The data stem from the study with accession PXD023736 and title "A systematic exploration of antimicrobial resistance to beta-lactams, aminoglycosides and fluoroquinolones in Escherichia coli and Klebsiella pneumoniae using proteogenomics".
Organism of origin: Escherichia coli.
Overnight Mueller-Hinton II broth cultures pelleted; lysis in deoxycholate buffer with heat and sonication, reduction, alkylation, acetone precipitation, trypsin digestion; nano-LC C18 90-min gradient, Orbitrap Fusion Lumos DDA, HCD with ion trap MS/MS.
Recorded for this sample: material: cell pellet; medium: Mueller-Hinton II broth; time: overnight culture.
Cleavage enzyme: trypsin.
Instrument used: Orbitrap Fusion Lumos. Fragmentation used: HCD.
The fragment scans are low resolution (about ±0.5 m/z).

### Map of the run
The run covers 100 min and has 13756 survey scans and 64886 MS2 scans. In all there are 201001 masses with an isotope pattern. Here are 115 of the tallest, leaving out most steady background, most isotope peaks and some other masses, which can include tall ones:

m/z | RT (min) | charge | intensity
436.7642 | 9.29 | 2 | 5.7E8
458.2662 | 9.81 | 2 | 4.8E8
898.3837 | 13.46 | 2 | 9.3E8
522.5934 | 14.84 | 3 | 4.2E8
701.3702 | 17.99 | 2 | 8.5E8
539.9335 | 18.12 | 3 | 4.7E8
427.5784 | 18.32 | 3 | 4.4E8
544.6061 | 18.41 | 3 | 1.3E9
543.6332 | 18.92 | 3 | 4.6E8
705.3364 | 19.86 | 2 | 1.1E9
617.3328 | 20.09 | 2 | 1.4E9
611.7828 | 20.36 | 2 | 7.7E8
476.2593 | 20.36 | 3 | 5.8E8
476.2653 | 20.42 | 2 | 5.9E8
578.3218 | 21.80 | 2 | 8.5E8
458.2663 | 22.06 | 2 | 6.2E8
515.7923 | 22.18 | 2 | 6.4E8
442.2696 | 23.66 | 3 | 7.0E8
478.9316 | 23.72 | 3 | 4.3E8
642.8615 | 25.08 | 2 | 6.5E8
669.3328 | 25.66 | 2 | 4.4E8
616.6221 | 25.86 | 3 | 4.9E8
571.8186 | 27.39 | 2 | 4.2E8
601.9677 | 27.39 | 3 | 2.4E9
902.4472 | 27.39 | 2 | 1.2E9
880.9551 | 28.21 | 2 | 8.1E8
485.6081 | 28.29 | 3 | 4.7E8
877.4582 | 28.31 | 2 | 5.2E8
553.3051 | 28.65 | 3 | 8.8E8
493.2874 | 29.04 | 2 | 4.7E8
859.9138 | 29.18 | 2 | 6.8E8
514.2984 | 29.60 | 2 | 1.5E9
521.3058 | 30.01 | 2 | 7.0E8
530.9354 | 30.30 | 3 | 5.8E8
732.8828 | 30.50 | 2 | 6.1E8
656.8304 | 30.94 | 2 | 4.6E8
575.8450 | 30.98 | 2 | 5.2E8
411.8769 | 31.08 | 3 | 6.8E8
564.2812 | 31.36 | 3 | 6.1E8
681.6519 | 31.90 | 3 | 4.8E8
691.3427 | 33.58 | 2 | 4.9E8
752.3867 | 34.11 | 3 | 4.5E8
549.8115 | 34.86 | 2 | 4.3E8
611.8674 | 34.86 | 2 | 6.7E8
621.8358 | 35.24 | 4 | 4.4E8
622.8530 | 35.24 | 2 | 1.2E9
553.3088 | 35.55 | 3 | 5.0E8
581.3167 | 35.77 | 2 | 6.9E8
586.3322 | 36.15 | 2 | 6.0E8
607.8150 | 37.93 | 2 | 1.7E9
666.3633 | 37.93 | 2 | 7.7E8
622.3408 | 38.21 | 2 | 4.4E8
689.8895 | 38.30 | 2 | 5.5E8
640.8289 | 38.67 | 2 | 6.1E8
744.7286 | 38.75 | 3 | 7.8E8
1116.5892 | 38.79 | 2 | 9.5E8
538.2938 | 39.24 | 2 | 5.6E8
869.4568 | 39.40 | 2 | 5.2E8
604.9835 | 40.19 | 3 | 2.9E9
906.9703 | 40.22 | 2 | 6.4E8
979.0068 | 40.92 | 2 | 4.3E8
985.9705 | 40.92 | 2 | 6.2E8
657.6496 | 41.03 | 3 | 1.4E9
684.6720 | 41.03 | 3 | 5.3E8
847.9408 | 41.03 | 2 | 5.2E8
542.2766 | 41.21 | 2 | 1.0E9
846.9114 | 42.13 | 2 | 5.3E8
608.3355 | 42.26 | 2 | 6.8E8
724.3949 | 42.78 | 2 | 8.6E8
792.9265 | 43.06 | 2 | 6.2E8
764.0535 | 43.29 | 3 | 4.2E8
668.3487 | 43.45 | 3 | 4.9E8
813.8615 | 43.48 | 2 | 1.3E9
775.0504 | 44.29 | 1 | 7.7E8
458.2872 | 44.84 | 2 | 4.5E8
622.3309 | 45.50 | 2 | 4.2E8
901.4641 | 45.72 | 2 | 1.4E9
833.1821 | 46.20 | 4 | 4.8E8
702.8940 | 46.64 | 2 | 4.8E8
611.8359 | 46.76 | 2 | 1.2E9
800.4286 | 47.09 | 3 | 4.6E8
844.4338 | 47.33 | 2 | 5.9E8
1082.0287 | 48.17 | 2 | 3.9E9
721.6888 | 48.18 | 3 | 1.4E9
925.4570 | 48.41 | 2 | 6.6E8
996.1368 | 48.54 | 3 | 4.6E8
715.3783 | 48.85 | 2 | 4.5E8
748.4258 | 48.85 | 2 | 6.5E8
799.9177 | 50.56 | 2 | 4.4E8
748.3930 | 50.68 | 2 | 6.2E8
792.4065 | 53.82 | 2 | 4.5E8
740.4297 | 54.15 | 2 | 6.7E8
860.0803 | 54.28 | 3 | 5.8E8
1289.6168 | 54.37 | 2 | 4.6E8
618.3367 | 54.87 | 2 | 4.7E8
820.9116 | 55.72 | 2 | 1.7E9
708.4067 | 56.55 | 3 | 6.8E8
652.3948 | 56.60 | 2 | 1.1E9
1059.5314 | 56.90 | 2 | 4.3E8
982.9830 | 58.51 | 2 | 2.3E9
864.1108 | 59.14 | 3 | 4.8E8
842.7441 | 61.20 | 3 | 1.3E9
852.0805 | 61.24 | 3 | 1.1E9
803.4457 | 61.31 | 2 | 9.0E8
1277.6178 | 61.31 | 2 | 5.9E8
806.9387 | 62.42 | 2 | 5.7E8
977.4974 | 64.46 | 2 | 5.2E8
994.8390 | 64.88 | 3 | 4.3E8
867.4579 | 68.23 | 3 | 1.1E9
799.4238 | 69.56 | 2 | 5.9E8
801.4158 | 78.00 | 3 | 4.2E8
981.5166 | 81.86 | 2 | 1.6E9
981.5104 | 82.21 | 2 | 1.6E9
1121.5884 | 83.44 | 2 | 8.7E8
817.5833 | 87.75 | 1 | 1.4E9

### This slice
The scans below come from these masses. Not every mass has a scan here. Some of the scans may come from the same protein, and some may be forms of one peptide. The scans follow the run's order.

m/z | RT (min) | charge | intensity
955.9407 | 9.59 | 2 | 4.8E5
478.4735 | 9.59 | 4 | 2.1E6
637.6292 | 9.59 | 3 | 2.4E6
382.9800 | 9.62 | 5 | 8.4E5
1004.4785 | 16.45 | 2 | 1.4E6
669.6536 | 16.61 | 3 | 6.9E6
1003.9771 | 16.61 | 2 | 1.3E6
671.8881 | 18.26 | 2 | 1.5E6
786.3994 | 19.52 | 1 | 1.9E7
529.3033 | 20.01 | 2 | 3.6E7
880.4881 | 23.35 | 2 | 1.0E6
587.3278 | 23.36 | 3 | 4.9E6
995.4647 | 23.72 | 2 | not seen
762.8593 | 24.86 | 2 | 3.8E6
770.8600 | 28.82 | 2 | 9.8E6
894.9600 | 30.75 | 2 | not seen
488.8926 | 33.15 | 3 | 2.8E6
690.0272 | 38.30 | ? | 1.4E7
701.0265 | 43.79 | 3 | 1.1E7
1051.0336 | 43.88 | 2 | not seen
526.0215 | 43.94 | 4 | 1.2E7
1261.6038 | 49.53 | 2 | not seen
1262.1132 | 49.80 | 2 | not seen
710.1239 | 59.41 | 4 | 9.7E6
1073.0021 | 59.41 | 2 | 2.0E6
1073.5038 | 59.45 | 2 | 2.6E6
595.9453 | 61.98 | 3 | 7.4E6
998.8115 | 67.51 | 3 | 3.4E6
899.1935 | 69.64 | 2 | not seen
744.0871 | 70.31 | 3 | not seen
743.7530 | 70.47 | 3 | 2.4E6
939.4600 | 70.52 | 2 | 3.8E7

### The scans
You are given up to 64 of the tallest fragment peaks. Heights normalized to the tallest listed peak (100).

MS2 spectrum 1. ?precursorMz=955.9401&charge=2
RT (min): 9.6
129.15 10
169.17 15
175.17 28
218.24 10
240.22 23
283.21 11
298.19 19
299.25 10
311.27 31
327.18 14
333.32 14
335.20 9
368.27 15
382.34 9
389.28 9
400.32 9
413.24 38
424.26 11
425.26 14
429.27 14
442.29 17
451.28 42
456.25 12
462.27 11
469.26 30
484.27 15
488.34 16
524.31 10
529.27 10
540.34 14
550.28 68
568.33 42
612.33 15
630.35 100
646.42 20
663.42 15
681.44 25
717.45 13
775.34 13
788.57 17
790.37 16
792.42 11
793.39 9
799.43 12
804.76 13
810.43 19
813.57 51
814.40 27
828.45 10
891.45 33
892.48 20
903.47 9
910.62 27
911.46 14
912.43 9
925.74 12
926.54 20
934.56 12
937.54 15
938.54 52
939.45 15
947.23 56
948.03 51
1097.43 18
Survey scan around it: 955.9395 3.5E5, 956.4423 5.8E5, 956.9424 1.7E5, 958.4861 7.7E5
Sequence: IGDRVSGEGHITC(cam)GHC(cam)R
Assignment confidence: 99%
Competing matches: nothing close
What each peak is:
y1	175.17
y2	335.20
y4	529.27
y6	790.37
y7	903.47
y9	1097.43
y14²⁺	813.57
b4	442.29
b4-H2O	424.26
b4-NH3	425.26
b5-NH3	524.31
precursor-H2O²⁺	947.23

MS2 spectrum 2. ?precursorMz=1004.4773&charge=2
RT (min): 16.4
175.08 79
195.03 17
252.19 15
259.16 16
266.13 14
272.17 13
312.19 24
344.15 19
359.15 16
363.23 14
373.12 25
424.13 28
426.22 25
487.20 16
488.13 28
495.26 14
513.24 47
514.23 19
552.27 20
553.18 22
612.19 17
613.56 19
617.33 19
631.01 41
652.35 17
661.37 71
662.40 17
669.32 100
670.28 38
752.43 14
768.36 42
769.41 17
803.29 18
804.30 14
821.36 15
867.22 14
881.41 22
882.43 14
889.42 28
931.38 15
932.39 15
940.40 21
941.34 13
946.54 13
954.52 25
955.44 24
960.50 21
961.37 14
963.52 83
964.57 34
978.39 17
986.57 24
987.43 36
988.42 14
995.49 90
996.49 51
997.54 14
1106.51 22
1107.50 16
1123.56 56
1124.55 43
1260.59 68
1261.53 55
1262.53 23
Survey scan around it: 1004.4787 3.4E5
Sequence: QM(ox)NDEIHQNLVGVSNHR as its M+1 isotope
Assignment confidence: 80%
Competing matches: QM(ox)NDEIHQN(deam)LVGVSNHR (10%); QM(ox)NDEIHQ(deam)NLVGVSNHR (5%)
What each peak is (top candidate):
y1	175.08
y2	312.19
y3	426.22
y4	513.24
y5	612.19
y6	669.32
y7	768.36
y8	881.41
y9	995.49
y10	1123.56
y11	1260.59
y11²⁺	631.01
y10-NH3	1106.51
b3-NH3	373.12
b4-H2O	487.20
b4-NH3	488.13
b7-NH3	867.22
y4 13C	514.23
y6 13C	670.28
y7 13C	769.41
y8 13C	882.43
y9 13C	996.49
y10-NH3 13C	1107.50
y10 13C	1124.55
y11 13C	1261.53

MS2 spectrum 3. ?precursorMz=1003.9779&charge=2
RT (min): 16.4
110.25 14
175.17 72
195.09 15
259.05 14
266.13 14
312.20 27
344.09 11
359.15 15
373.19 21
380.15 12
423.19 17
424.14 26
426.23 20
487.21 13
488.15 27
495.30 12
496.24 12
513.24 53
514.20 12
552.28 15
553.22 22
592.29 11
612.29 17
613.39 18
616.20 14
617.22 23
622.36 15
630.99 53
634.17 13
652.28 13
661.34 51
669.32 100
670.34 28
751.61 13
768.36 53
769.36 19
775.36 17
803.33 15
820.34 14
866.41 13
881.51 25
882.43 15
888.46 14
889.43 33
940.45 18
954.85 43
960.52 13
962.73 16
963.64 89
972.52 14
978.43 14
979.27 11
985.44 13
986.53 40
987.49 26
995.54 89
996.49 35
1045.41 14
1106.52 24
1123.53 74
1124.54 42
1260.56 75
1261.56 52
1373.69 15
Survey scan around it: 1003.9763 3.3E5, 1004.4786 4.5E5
Sequence: QM(ox)NDEIHQNLVGVSNHR
Assignment confidence: 99%
Competing matches: nothing close
What each peak is:
y1	175.17
y2	312.20
y3	426.23
y4	513.24
y5	612.29
y6	669.32
y7	768.36
y8	881.51
y9	995.54
y10	1123.53
y11	1260.56
y11²⁺	630.99
y12	1373.69
b5	634.17
y4-H2O	495.30
y6-NH3	652.28
y10-NH3	1106.52
b2-NH3	259.05
b3-NH3	373.19
b4-H2O	487.21
b4-NH3	488.15
b5-H2O	616.20
b5-NH3	617.22
b7-H2O or y15²⁺	866.41
y4 13C	514.20
y6 13C	670.34
y7 13C	769.36
y8 13C	882.43
y9 13C	996.49
y10 13C	1124.54
y11 13C	1261.56

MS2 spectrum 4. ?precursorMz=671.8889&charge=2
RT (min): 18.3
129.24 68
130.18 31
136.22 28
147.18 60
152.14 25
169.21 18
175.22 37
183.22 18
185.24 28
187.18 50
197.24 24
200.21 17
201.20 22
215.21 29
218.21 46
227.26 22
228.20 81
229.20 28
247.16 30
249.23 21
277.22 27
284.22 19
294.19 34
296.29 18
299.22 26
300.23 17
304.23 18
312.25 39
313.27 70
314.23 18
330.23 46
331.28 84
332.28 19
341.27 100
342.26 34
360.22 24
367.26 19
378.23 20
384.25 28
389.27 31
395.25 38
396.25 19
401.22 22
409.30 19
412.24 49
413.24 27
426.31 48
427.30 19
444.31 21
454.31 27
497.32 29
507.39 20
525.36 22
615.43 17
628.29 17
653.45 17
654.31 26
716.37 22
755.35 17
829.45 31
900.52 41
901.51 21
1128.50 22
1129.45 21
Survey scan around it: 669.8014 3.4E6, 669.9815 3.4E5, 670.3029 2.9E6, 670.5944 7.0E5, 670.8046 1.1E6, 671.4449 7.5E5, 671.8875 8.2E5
Sequence: LTDLAINNVNKK
Assignment confidence: 50%
Competing matches: LTDLALNNVNKK (50%)
What each peak is (top candidate):
y1	147.18
y3	389.27
y6	716.37
y7	829.45
y8	900.52
y9²⁺	507.39
y11²⁺	615.43
b2	215.21
b3	330.23
y1-H2O	129.24
b2-H2O	197.24
b3-H2O	312.25
a2	187.18
y8 13C	901.51

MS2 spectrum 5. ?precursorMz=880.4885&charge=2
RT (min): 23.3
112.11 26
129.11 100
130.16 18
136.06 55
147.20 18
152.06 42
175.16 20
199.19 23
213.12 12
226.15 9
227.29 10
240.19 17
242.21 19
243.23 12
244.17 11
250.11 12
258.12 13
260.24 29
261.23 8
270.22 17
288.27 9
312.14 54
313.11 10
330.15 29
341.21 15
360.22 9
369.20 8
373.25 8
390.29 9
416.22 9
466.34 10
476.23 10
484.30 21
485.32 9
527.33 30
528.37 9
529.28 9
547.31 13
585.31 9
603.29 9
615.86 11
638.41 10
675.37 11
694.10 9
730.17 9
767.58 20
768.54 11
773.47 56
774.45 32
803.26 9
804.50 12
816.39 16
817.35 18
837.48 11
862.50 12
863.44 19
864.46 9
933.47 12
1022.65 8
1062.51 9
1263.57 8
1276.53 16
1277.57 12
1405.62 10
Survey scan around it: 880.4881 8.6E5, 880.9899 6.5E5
Sequence: LLKETLEEEKATDIK
Assignment confidence: 99%
Competing matches: nothing close
What each peak is:
y1	147.20
y2	260.24
y4	476.23
y5	547.31
y6	675.37
y7	804.50
y8	933.47
y9	1062.51
y11	1276.53
y12	1405.62
y13²⁺	767.58
b2	227.29
b4	484.30
b5	585.31
y1-H2O	129.11
y2-H2O	242.21
b4-H2O	466.34
a2	199.19
b4 13C	485.32
y11 13C	1277.57

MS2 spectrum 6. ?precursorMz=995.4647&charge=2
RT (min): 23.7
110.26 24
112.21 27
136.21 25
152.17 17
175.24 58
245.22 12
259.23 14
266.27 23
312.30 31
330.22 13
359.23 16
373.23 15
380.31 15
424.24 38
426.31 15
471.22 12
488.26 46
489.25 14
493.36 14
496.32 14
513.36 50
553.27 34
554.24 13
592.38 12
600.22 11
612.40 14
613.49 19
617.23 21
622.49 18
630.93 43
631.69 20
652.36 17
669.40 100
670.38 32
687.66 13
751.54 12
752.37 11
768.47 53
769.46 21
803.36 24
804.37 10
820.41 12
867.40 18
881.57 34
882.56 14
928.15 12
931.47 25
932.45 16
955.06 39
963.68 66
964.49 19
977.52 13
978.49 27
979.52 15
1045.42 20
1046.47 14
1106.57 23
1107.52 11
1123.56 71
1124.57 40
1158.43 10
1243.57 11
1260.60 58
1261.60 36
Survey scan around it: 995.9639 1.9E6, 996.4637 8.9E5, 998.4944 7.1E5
Compared with scan 3, this peptide measures about 17.03 Da lighter. The peaks in common include scan 3's y4, y5, y6, y7, y8, y10, y11 and y11²⁺. Shifted by that mass: scan 3's b5 to 617.23.
Sequence: (pyro)-QM(ox)NDEIHQNLVGVSNHR
Assignment confidence: 99%
Competing matches: nothing close
What each peak is:
y1	175.24
y2	312.30
y3	426.31
y4	513.36
y5	612.40
y6	669.40
y7	768.47
y8	881.57
y10	1123.56
y11	1260.60
y11²⁺	630.93
y12²⁺	687.66
b1	112.21
b2	259.23
b3	373.23
b4	488.26
b5	617.23
b7	867.40
y4-NH3	496.32
y6-NH3	652.36
b4-NH3	471.22
b5-NH3	600.22
b8-NH3	978.49
b8-H2O or y9-H2O	977.52
imm. H	110.26
b4 13C	489.25
y6 13C	670.38
y7 13C	769.46
y8 13C	882.56
b8-NH3 13C	979.52
y10 13C	1124.57
y11 13C	1261.60

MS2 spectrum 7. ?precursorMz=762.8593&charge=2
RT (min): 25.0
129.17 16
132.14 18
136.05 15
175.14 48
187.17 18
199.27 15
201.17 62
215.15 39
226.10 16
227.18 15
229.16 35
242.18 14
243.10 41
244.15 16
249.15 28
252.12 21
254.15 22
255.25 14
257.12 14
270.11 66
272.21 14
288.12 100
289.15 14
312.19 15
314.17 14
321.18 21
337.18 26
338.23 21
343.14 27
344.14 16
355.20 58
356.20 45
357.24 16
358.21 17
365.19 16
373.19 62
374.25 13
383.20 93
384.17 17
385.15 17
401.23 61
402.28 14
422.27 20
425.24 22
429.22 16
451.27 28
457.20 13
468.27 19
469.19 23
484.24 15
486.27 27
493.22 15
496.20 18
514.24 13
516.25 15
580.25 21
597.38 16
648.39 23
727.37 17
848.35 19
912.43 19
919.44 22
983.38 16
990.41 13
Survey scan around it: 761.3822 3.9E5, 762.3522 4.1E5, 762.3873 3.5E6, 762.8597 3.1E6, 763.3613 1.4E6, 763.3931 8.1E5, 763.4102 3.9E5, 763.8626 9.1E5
Sequence: DINQAAGQFSAM(ox)QK
Assignment confidence: 90%
Competing matches: nothing close
What each peak is:
y3	422.27
y4	493.22
y5	580.25
y6	727.37
y8	912.43
y9	983.38
b2	229.16
b3	343.14
y1-H2O	129.17
y2-H2O	257.12
a2	201.17
a5	514.24

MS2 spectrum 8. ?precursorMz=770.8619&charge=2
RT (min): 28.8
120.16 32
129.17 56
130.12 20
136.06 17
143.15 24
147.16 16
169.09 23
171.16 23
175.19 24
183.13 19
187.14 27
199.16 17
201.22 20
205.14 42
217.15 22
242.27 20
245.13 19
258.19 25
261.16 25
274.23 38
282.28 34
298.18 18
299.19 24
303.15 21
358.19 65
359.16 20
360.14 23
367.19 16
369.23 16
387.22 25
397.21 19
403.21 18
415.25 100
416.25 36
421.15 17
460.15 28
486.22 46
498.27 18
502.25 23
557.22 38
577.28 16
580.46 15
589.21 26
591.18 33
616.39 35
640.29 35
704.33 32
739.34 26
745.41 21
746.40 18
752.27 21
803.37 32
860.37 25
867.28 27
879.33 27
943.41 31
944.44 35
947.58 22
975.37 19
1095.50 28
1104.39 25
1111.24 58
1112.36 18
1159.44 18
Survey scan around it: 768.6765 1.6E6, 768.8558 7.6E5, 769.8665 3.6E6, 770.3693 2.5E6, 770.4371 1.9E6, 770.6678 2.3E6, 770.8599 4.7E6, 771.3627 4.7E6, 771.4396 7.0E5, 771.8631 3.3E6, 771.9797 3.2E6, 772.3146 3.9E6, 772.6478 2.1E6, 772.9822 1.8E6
Sequence: FGISEGM(ox)VM(ox)AAGPGGK
Assignment confidence: 99%
Competing matches: nothing close
What each peak is:
y1	147.16
y3	261.16
y4	358.19
y5	415.25
y6	486.22
y7	557.22
y8	704.33
y9	803.37
b2	205.14
b6	591.18
y1-H2O	129.17
y5-H2O	397.21
b4-H2O	387.22
b2-H2O or y2-NH3	187.14
y4 13C	359.16
y5 13C	416.25

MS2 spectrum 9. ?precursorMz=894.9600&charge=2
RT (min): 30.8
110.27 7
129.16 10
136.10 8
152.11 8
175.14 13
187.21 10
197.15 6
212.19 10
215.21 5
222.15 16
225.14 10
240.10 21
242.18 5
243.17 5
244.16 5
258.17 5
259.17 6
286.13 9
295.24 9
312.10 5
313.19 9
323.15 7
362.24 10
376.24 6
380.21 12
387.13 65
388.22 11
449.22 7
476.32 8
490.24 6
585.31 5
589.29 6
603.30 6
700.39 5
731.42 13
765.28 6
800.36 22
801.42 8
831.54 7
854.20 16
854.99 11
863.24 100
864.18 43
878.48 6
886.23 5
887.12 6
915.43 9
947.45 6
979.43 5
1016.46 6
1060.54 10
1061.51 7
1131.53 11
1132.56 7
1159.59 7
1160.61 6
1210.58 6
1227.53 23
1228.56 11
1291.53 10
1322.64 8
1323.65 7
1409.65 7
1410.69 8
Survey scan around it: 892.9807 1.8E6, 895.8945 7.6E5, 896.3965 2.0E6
Sequence: no peptide assigned

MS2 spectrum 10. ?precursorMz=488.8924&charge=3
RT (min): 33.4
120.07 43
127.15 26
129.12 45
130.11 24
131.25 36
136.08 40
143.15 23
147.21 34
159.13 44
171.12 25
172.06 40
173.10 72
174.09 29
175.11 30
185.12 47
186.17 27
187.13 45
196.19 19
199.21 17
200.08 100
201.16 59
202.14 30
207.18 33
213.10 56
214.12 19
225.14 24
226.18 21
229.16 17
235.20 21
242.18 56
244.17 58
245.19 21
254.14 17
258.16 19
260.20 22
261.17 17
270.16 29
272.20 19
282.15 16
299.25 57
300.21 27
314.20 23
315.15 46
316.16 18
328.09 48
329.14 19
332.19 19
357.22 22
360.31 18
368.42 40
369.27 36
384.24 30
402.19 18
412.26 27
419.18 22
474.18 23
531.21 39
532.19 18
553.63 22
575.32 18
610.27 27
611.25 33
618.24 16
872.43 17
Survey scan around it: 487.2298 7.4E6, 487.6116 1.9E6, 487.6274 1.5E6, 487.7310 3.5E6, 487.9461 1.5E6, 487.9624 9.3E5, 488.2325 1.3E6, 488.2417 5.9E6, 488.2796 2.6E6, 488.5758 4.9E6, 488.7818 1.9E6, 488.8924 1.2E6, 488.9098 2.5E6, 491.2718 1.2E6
Sequence: GDSVSFDEYW(kyn)KK
Assignment confidence: 80%
Competing matches: nothing close
What each peak is:
y1	147.21
y6	872.43
y8²⁺	553.63
b2	173.10
b3	260.20
b8²⁺	419.18
y1-H2O	129.12
y2-NH3	258.16
y4-H2O	610.27
imm. F	120.07
imm. Y	136.08

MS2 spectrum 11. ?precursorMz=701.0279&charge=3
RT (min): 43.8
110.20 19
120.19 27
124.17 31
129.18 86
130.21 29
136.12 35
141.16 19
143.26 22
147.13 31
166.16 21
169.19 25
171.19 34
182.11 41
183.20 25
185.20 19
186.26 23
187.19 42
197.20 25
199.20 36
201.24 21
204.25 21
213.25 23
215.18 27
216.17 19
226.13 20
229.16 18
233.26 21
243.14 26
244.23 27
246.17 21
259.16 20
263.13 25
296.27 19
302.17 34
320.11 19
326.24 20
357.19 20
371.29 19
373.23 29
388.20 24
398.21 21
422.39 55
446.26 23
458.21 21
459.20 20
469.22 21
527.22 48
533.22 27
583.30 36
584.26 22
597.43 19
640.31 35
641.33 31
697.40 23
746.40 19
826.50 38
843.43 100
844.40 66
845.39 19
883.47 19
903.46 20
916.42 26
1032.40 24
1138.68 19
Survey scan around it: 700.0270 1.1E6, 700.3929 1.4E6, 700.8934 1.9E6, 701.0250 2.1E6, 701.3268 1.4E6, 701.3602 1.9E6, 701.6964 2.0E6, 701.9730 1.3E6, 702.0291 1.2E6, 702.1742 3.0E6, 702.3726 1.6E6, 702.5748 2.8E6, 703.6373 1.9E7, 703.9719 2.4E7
Sequence: DM(ox)GNVEKIELLPYHELGK
Assignment confidence: 99%
Competing matches: nothing close
What each peak is:
y1	147.13
y2	204.25
y4	446.26
y5	583.30
y6	746.40
y7	843.43
y7²⁺	422.39
b2	263.13
b3	320.11
b5	533.22
b8	903.46
b9	1032.40
y1-H2O	129.18
b3-H2O	302.17
imm. H	110.20
imm. Y	136.12
y7 13C	844.40

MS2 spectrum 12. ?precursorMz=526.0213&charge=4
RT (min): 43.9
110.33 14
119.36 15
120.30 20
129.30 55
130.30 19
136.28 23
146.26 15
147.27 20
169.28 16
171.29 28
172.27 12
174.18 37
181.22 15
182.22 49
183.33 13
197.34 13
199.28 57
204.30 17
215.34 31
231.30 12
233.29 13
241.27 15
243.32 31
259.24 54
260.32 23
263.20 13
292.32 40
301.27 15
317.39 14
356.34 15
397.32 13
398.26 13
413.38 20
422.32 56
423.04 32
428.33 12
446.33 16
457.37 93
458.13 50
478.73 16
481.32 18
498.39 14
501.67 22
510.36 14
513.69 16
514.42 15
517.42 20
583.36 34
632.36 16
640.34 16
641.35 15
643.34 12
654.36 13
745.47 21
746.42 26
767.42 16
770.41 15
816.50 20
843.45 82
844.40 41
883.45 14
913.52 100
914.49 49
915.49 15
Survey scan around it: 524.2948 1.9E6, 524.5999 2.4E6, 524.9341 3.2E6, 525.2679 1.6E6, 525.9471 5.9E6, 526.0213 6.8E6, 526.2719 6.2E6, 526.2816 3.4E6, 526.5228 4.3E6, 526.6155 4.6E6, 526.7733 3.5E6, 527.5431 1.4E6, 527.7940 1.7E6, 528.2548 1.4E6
Same neutral mass as scan 11, at another charge and at about the same time. The peaks in common include that scan's b2, y1, y2, y4, y5, y6, y7 and y7²⁺.
Sequence: DM(ox)GNVEKIELLPYHELGK
Assignment confidence: 99%
Competing matches: nothing close
What each peak is:
y1	147.27
y2	204.30
y3	317.39
y4	446.33
y5	583.36
y6	746.42
y7	843.45
y7²⁺	422.32
b2	263.20
y4-H2O	428.33
y5²⁺ or a3	292.32
imm. Y	136.28
y7 13C	844.40

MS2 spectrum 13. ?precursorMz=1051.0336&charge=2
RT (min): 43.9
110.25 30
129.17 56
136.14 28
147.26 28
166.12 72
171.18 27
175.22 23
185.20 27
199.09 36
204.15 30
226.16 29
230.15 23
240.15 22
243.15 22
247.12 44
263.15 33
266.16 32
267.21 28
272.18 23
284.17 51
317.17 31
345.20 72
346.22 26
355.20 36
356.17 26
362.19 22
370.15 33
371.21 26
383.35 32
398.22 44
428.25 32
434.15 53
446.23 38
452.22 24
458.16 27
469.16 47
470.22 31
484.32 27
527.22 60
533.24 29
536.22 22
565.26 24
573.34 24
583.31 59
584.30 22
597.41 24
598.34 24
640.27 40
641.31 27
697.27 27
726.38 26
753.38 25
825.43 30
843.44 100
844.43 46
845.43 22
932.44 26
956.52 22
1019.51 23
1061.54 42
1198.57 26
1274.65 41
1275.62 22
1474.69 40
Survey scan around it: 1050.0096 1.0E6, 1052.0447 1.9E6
Same neutral mass as scan 12, at another charge and at about the same time. The peaks in common include scan 12's b2, y1, y2, y3, y4, y5 and y7.
Sequence: DM(ox)GNVEKIELLPYHELGK
Assignment confidence: 99%
Competing matches: nothing close
What each peak is:
y1	147.26
y2	204.15
y3	317.17
y4	446.23
y5	583.31
y7	843.44
y8	956.52
y10	1198.57
b2	263.15
b4	434.15
b5	533.24
b10²⁺	573.34
y1-H2O	129.17
y4-H2O	428.25
y7-H2O or y14-H2O²⁺	825.43
imm. H	110.25
imm. Y	136.14
y5 13C	584.30
y7 13C	844.43

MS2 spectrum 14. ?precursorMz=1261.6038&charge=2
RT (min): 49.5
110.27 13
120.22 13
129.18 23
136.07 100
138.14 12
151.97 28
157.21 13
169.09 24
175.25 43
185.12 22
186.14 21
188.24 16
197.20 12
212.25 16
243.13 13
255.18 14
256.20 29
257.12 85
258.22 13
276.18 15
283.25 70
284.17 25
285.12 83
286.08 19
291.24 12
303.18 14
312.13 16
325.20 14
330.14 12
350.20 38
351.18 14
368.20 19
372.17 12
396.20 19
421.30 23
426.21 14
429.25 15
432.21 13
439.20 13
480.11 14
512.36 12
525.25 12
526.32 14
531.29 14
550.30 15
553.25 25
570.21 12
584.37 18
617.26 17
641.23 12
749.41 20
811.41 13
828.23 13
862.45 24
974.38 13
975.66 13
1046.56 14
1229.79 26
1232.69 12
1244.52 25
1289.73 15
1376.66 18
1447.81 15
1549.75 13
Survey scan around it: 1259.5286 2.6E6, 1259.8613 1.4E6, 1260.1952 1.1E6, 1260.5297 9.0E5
Sequence: HFM(ox)NASGGGVTASGGEAILQAEFVR
Assignment confidence: 99%
Competing matches: nothing close
What each peak is:
y1	175.25
y3	421.30
y4	550.30
y6	749.41
y7	862.45
y8	975.66
y9	1046.56
y11	1232.69
y12	1289.73
y13	1376.66
y14	1447.81
b2	285.12
b3	432.21
b5	617.26
b10	974.38
y1-H2O	157.21
y2-H2O	256.20
a2	257.12
imm. F	120.22

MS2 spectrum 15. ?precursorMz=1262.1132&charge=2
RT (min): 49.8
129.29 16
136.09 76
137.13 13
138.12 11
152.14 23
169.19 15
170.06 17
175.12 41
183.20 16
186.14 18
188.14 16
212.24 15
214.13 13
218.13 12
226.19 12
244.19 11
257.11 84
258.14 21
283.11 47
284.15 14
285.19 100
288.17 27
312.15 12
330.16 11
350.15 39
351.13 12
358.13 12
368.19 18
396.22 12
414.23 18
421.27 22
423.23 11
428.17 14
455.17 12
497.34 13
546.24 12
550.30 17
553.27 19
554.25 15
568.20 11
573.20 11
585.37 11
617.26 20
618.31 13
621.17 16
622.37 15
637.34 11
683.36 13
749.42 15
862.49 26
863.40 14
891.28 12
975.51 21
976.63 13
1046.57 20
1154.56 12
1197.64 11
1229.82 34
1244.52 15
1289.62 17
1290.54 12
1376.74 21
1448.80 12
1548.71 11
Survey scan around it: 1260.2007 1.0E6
Sequence: HFM(ox)NASGGGVTASGGEAILQAEFVR as its M+1 isotope
Assignment confidence: 99%
Competing matches: nothing close
What each peak is:
y1	175.12
y3	421.27
y4	550.30
y6	749.42
y7	862.49
y8	975.51
y9	1046.57
y12	1289.62
y13	1376.74
y15	1548.71
b2	285.19
b4	546.24
b5	617.26
b3-H2O	414.23
a2	257.11
y7 13C	863.40
y8 13C	976.63

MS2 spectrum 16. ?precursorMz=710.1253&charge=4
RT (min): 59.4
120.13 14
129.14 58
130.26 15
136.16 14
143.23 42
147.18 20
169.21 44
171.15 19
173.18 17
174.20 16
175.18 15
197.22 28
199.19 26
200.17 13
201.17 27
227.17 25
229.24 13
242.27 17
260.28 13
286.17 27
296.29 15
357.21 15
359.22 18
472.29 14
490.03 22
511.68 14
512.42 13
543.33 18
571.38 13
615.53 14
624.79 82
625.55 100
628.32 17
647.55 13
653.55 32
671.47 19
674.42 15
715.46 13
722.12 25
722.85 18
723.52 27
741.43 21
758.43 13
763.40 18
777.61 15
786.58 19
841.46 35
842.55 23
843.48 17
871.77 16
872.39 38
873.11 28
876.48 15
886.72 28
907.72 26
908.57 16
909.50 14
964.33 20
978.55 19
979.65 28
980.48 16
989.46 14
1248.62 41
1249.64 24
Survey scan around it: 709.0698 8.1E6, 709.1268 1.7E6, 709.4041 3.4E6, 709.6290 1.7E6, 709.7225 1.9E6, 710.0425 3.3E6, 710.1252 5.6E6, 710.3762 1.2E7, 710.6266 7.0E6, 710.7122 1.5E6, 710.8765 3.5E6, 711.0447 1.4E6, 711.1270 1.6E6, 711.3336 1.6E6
Sequence: LKAEEGIW(kyn)M(ox)TDVPVPELGHNDLLIK
Assignment confidence: 85%
Competing matches: nothing close
What each peak is:
y1	147.18
y2	260.28
y6	715.46
y11	1248.62
y11²⁺	624.79
y12²⁺	674.42
y13²⁺	722.85
b2	242.27
b5	571.38
b5²⁺	286.17
b6	628.32
b7	741.43
y1-H2O	129.14
b3-NH3	296.29
b14-H2O²⁺	786.58
a5	543.33
y11 13C	1249.64

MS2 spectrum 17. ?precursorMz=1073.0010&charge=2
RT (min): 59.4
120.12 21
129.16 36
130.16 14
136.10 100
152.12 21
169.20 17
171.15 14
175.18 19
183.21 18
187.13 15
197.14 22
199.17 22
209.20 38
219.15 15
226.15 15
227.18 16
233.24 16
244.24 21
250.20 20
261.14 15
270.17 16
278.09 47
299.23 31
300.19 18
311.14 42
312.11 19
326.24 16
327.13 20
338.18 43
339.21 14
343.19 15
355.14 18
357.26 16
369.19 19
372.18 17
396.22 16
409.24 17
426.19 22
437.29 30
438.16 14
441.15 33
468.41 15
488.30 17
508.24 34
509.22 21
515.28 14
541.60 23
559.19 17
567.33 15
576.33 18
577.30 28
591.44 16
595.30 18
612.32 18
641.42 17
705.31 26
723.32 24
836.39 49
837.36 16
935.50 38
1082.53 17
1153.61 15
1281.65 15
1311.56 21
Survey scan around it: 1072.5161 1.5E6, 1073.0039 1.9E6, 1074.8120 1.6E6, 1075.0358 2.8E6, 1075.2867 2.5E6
Sequence: AHEVASQLVM(ox)AAGIYNYYE
Assignment confidence: 99%
Competing matches: nothing close
What each peak is:
y2	311.14
b2	209.20
b3	338.18
b4	437.29
b5	508.24
b6	595.30
b7	723.32
b8	836.39
b9	935.50
b9²⁺	468.41
b10	1082.53
b11	1153.61
b13	1281.65
b6-H2O	577.30
b7-H2O	705.31
a4	409.24
a6	567.33
imm. Y	136.10
b8 13C	837.36

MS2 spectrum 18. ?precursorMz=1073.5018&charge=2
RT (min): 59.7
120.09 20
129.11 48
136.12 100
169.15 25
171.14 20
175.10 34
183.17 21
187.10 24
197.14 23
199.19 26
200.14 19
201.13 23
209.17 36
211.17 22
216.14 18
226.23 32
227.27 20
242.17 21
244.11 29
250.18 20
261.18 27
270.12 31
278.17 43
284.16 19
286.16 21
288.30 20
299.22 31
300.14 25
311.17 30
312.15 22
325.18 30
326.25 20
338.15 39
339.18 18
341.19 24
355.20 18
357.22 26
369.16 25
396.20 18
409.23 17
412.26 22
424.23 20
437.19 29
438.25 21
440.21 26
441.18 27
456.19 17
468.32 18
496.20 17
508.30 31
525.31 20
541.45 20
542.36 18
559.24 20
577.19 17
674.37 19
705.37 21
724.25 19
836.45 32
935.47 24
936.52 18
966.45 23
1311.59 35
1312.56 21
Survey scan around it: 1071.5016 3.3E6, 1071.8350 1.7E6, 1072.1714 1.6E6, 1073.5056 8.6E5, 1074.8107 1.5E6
Sequence: AHEVASQLVM(ox)AAGIYNYYE as its M+1 isotope
Assignment confidence: 95%
Competing matches: AHEVASQLVM(ox)AAGIYN(deam)YYE (5%)
What each peak is (top candidate):
y2	311.17
b2	209.17
b3	338.15
b4	437.19
b5	508.30
b8	836.45
b9	935.47
b9²⁺	468.32
y3-H2O	456.19
b7-H2O	705.37
a4	409.23
imm. Y	136.12
b9 13C	936.52

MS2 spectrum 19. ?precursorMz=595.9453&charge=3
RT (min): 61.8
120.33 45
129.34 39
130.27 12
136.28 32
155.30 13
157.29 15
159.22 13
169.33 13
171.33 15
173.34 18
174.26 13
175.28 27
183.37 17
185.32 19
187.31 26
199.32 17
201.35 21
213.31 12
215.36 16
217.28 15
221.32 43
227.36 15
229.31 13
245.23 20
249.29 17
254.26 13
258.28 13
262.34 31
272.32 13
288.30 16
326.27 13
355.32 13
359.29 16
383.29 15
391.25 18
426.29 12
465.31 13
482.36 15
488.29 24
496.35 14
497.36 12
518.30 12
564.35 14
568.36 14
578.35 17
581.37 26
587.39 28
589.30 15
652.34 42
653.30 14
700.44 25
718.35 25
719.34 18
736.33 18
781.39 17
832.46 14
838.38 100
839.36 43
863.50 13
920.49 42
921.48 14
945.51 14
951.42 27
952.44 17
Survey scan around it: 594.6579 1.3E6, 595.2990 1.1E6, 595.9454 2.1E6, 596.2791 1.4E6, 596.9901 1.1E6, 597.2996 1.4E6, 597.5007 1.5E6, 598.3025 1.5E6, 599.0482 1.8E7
Sequence: TFTDAAEVIGEAW(kyn)ESR
Assignment confidence: 90%
Competing matches: nothing close
What each peak is:
y1	175.28
y2	262.34
y3	391.25
y4	581.37
y5	652.34
y6	781.39
y7	838.38
y8	951.42
b4	465.31
b7	736.33
b5-H2O	518.30
b6-H2O	589.30
b7-H2O	718.35
imm. F	120.33
y5 13C	653.30
y7 13C	839.36
y8 13C	952.44

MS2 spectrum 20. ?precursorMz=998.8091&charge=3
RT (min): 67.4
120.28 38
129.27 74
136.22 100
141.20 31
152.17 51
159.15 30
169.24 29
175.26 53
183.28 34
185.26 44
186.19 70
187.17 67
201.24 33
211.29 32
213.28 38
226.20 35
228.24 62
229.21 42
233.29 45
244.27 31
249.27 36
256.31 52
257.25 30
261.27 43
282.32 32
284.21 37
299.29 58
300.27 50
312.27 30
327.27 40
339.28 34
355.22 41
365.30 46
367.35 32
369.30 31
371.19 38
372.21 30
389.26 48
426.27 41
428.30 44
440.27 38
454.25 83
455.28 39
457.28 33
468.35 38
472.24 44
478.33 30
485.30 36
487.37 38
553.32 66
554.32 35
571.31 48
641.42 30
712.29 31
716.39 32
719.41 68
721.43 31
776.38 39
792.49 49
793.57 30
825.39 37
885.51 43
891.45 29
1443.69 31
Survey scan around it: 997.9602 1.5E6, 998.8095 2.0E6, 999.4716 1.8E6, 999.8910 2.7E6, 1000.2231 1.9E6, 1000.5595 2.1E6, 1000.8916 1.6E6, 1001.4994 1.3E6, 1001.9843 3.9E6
Sequence: no peptide assigned

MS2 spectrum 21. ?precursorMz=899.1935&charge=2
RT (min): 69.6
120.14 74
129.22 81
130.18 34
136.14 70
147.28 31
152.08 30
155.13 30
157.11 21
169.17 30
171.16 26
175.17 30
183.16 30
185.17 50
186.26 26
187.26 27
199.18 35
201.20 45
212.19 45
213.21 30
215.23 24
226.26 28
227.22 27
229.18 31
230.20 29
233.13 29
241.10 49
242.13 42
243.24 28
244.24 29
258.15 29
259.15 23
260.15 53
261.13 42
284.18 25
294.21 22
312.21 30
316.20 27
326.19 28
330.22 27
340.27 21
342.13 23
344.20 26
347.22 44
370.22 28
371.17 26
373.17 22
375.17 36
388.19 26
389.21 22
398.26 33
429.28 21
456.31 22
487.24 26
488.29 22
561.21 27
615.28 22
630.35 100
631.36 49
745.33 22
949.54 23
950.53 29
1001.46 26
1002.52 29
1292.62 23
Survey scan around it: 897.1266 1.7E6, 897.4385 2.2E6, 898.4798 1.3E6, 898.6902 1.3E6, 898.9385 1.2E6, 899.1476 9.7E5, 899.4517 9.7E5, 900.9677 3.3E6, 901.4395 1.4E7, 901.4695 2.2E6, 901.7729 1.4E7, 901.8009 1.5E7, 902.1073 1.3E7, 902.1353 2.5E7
Sequence: no peptide assigned

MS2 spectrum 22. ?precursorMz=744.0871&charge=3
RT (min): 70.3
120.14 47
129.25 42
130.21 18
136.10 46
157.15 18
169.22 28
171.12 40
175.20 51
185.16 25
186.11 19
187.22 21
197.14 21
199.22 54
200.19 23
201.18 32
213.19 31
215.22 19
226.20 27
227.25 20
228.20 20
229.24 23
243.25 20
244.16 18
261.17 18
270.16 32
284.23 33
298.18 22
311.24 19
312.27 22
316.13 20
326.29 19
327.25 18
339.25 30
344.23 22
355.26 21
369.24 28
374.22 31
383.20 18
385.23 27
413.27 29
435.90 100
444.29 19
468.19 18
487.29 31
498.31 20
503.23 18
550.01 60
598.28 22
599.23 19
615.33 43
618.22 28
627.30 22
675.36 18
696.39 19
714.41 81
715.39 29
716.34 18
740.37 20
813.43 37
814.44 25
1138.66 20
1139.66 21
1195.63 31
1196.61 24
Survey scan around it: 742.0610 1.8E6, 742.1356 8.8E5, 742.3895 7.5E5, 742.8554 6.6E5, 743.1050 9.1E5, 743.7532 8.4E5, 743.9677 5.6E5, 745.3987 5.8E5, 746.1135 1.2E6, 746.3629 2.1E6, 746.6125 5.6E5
Sequence: VVITPGEPAGIGPDLVVQLAQR as its M+1 isotope
Assignment confidence: 70%
Competing matches: nothing close
What each peak is:
y1	175.20
y3	374.22
y4	487.29
y5	615.33
y6	714.41
y7	813.43
y10	1138.66
y11	1195.63
b2	199.22
b3	312.27
b4	413.27
b7	696.39
y1-H2O	157.15
a2	171.12
a3	284.23
a4	385.23
y5-NH3 or y11²⁺	598.28
y6 13C	715.39
y7 13C	814.44
y11 13C	1196.61

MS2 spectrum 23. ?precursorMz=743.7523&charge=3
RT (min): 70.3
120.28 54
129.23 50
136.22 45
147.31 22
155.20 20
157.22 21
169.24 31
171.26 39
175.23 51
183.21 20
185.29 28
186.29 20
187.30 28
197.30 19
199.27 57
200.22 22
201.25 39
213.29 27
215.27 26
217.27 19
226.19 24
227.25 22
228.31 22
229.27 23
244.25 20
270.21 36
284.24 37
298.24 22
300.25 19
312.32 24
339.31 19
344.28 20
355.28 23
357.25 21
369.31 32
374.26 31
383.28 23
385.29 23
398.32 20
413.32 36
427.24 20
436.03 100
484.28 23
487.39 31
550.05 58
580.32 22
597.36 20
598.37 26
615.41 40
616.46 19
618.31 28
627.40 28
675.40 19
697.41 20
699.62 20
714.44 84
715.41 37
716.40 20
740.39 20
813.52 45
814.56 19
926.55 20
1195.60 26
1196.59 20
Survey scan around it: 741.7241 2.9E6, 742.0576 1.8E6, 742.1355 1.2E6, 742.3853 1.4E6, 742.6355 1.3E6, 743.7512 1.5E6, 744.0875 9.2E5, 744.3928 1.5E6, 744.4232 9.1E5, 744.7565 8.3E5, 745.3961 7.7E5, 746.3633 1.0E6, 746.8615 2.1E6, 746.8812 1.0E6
Sequence: VVITPGEPAGIGPDLVVQLAQR
Assignment confidence: 90%
Competing matches: nothing close
What each peak is:
y1	175.23
y3	374.26
y4	487.39
y4²⁺	244.25
y5	615.41
y6	714.44
y7	813.52
y8	926.55
y11	1195.60
b2	199.27
b3	312.32
b4	413.32
y3-NH3	357.25
y5-H2O	597.36
y6-NH3	697.41
a2	171.26
a3	284.24
a4	385.29
y11²⁺ or y5-NH3	598.37
y5 13C	616.46
y6 13C	715.41
y7 13C	814.56
y11 13C	1196.59

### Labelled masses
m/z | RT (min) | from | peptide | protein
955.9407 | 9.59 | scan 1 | IGDRVSGEGHITC(cam)GHC(cam)R | tdh
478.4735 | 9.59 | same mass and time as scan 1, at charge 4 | IGDRVSGEGHITC(cam)GHC(cam)R | tdh
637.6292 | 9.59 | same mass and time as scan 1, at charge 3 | IGDRVSGEGHITC(cam)GHC(cam)R | tdh
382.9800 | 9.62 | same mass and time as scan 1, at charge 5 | IGDRVSGEGHITC(cam)GHC(cam)R | tdh
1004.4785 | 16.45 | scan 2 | QM(ox)NDEIHQNLVGVSNHR as its M+1 isotope (uncertain) | pflA
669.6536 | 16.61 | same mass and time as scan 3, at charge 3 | QM(ox)NDEIHQNLVGVSNHR | pflA
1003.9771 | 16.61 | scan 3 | QM(ox)NDEIHQNLVGVSNHR | pflA
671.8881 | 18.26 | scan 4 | LTDLAINNVNKK (I or L uncertain) | yciF
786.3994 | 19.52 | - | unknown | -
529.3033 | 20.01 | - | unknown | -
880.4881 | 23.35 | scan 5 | LLKETLEEEKATDIK | yciF
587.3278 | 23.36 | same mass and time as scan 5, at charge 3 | LLKETLEEEKATDIK | yciF
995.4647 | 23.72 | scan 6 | (pyro)-QM(ox)NDEIHQNLVGVSNHR | pflA
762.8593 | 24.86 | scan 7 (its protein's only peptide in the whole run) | DINQAAGQFSAM(ox)QK | ybdK (rests on one peptide)
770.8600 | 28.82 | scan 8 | FGISEGM(ox)VM(ox)AAGPGGK | metG
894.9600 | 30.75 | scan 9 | unknown | -
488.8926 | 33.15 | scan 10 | GDSVSFDEYW(kyn)KK (uncertain) | metG, if the peptide is right
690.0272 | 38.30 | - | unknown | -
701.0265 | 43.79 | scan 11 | DM(ox)GNVEKIELLPYHELGK | pflA
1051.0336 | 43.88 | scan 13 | DM(ox)GNVEKIELLPYHELGK | pflA
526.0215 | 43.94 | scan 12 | DM(ox)GNVEKIELLPYHELGK | pflA
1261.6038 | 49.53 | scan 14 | HFM(ox)NASGGGVTASGGEAILQAEFVR | pflA
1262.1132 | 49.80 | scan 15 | HFM(ox)NASGGGVTASGGEAILQAEFVR as its M+1 isotope | pflA
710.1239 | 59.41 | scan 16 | LKAEEGIW(kyn)M(ox)TDVPVPELGHNDLLIK | tdh
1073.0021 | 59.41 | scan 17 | AHEVASQLVM(ox)AAGIYNYYE | yajL
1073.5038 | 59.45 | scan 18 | AHEVASQLVM(ox)AAGIYNYYE as its M+1 isotope | yajL
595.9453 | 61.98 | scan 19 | TFTDAAEVIGEAW(kyn)ESR | metG
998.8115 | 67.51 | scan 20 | unknown | -
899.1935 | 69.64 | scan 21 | unknown | -
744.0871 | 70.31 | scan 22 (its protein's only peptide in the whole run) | VVITPGEPAGIGPDLVVQLAQR as its M+1 isotope (uncertain) | pdxA, if the peptide is right (rests on one peptide)
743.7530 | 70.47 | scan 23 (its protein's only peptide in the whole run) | VVITPGEPAGIGPDLVVQLAQR | pdxA (rests on one peptide)
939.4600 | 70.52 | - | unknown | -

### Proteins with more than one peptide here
- Scans 1 and 16: 2 peptides of L-threonine 3-dehydrogenase (tdh, Q8XEJ1). These scans cover residues 7-31 and 81-97 of its 341 residues.
- Scans 2, 3, 6, 11, 12, 13, 14 and 15: 3 peptides of Pyruvate formate-lyase 1-activating enzyme (pflA, P0A9N6). These scans cover residues 65-89, 133-149 and 190-207 of its 246 residues.
- Scans 4 and 5: 2 peptides of Protein YciF (yciF, P21362). These scans cover residues 135-161 of its 166 residues.
- Scans 8 and 19: 2 peptides of Methionine--tRNA ligase (metG, Q8X7E7). These scans cover residues 421-436 and 644-659 of its 677 residues. Scan 10 may belong here too.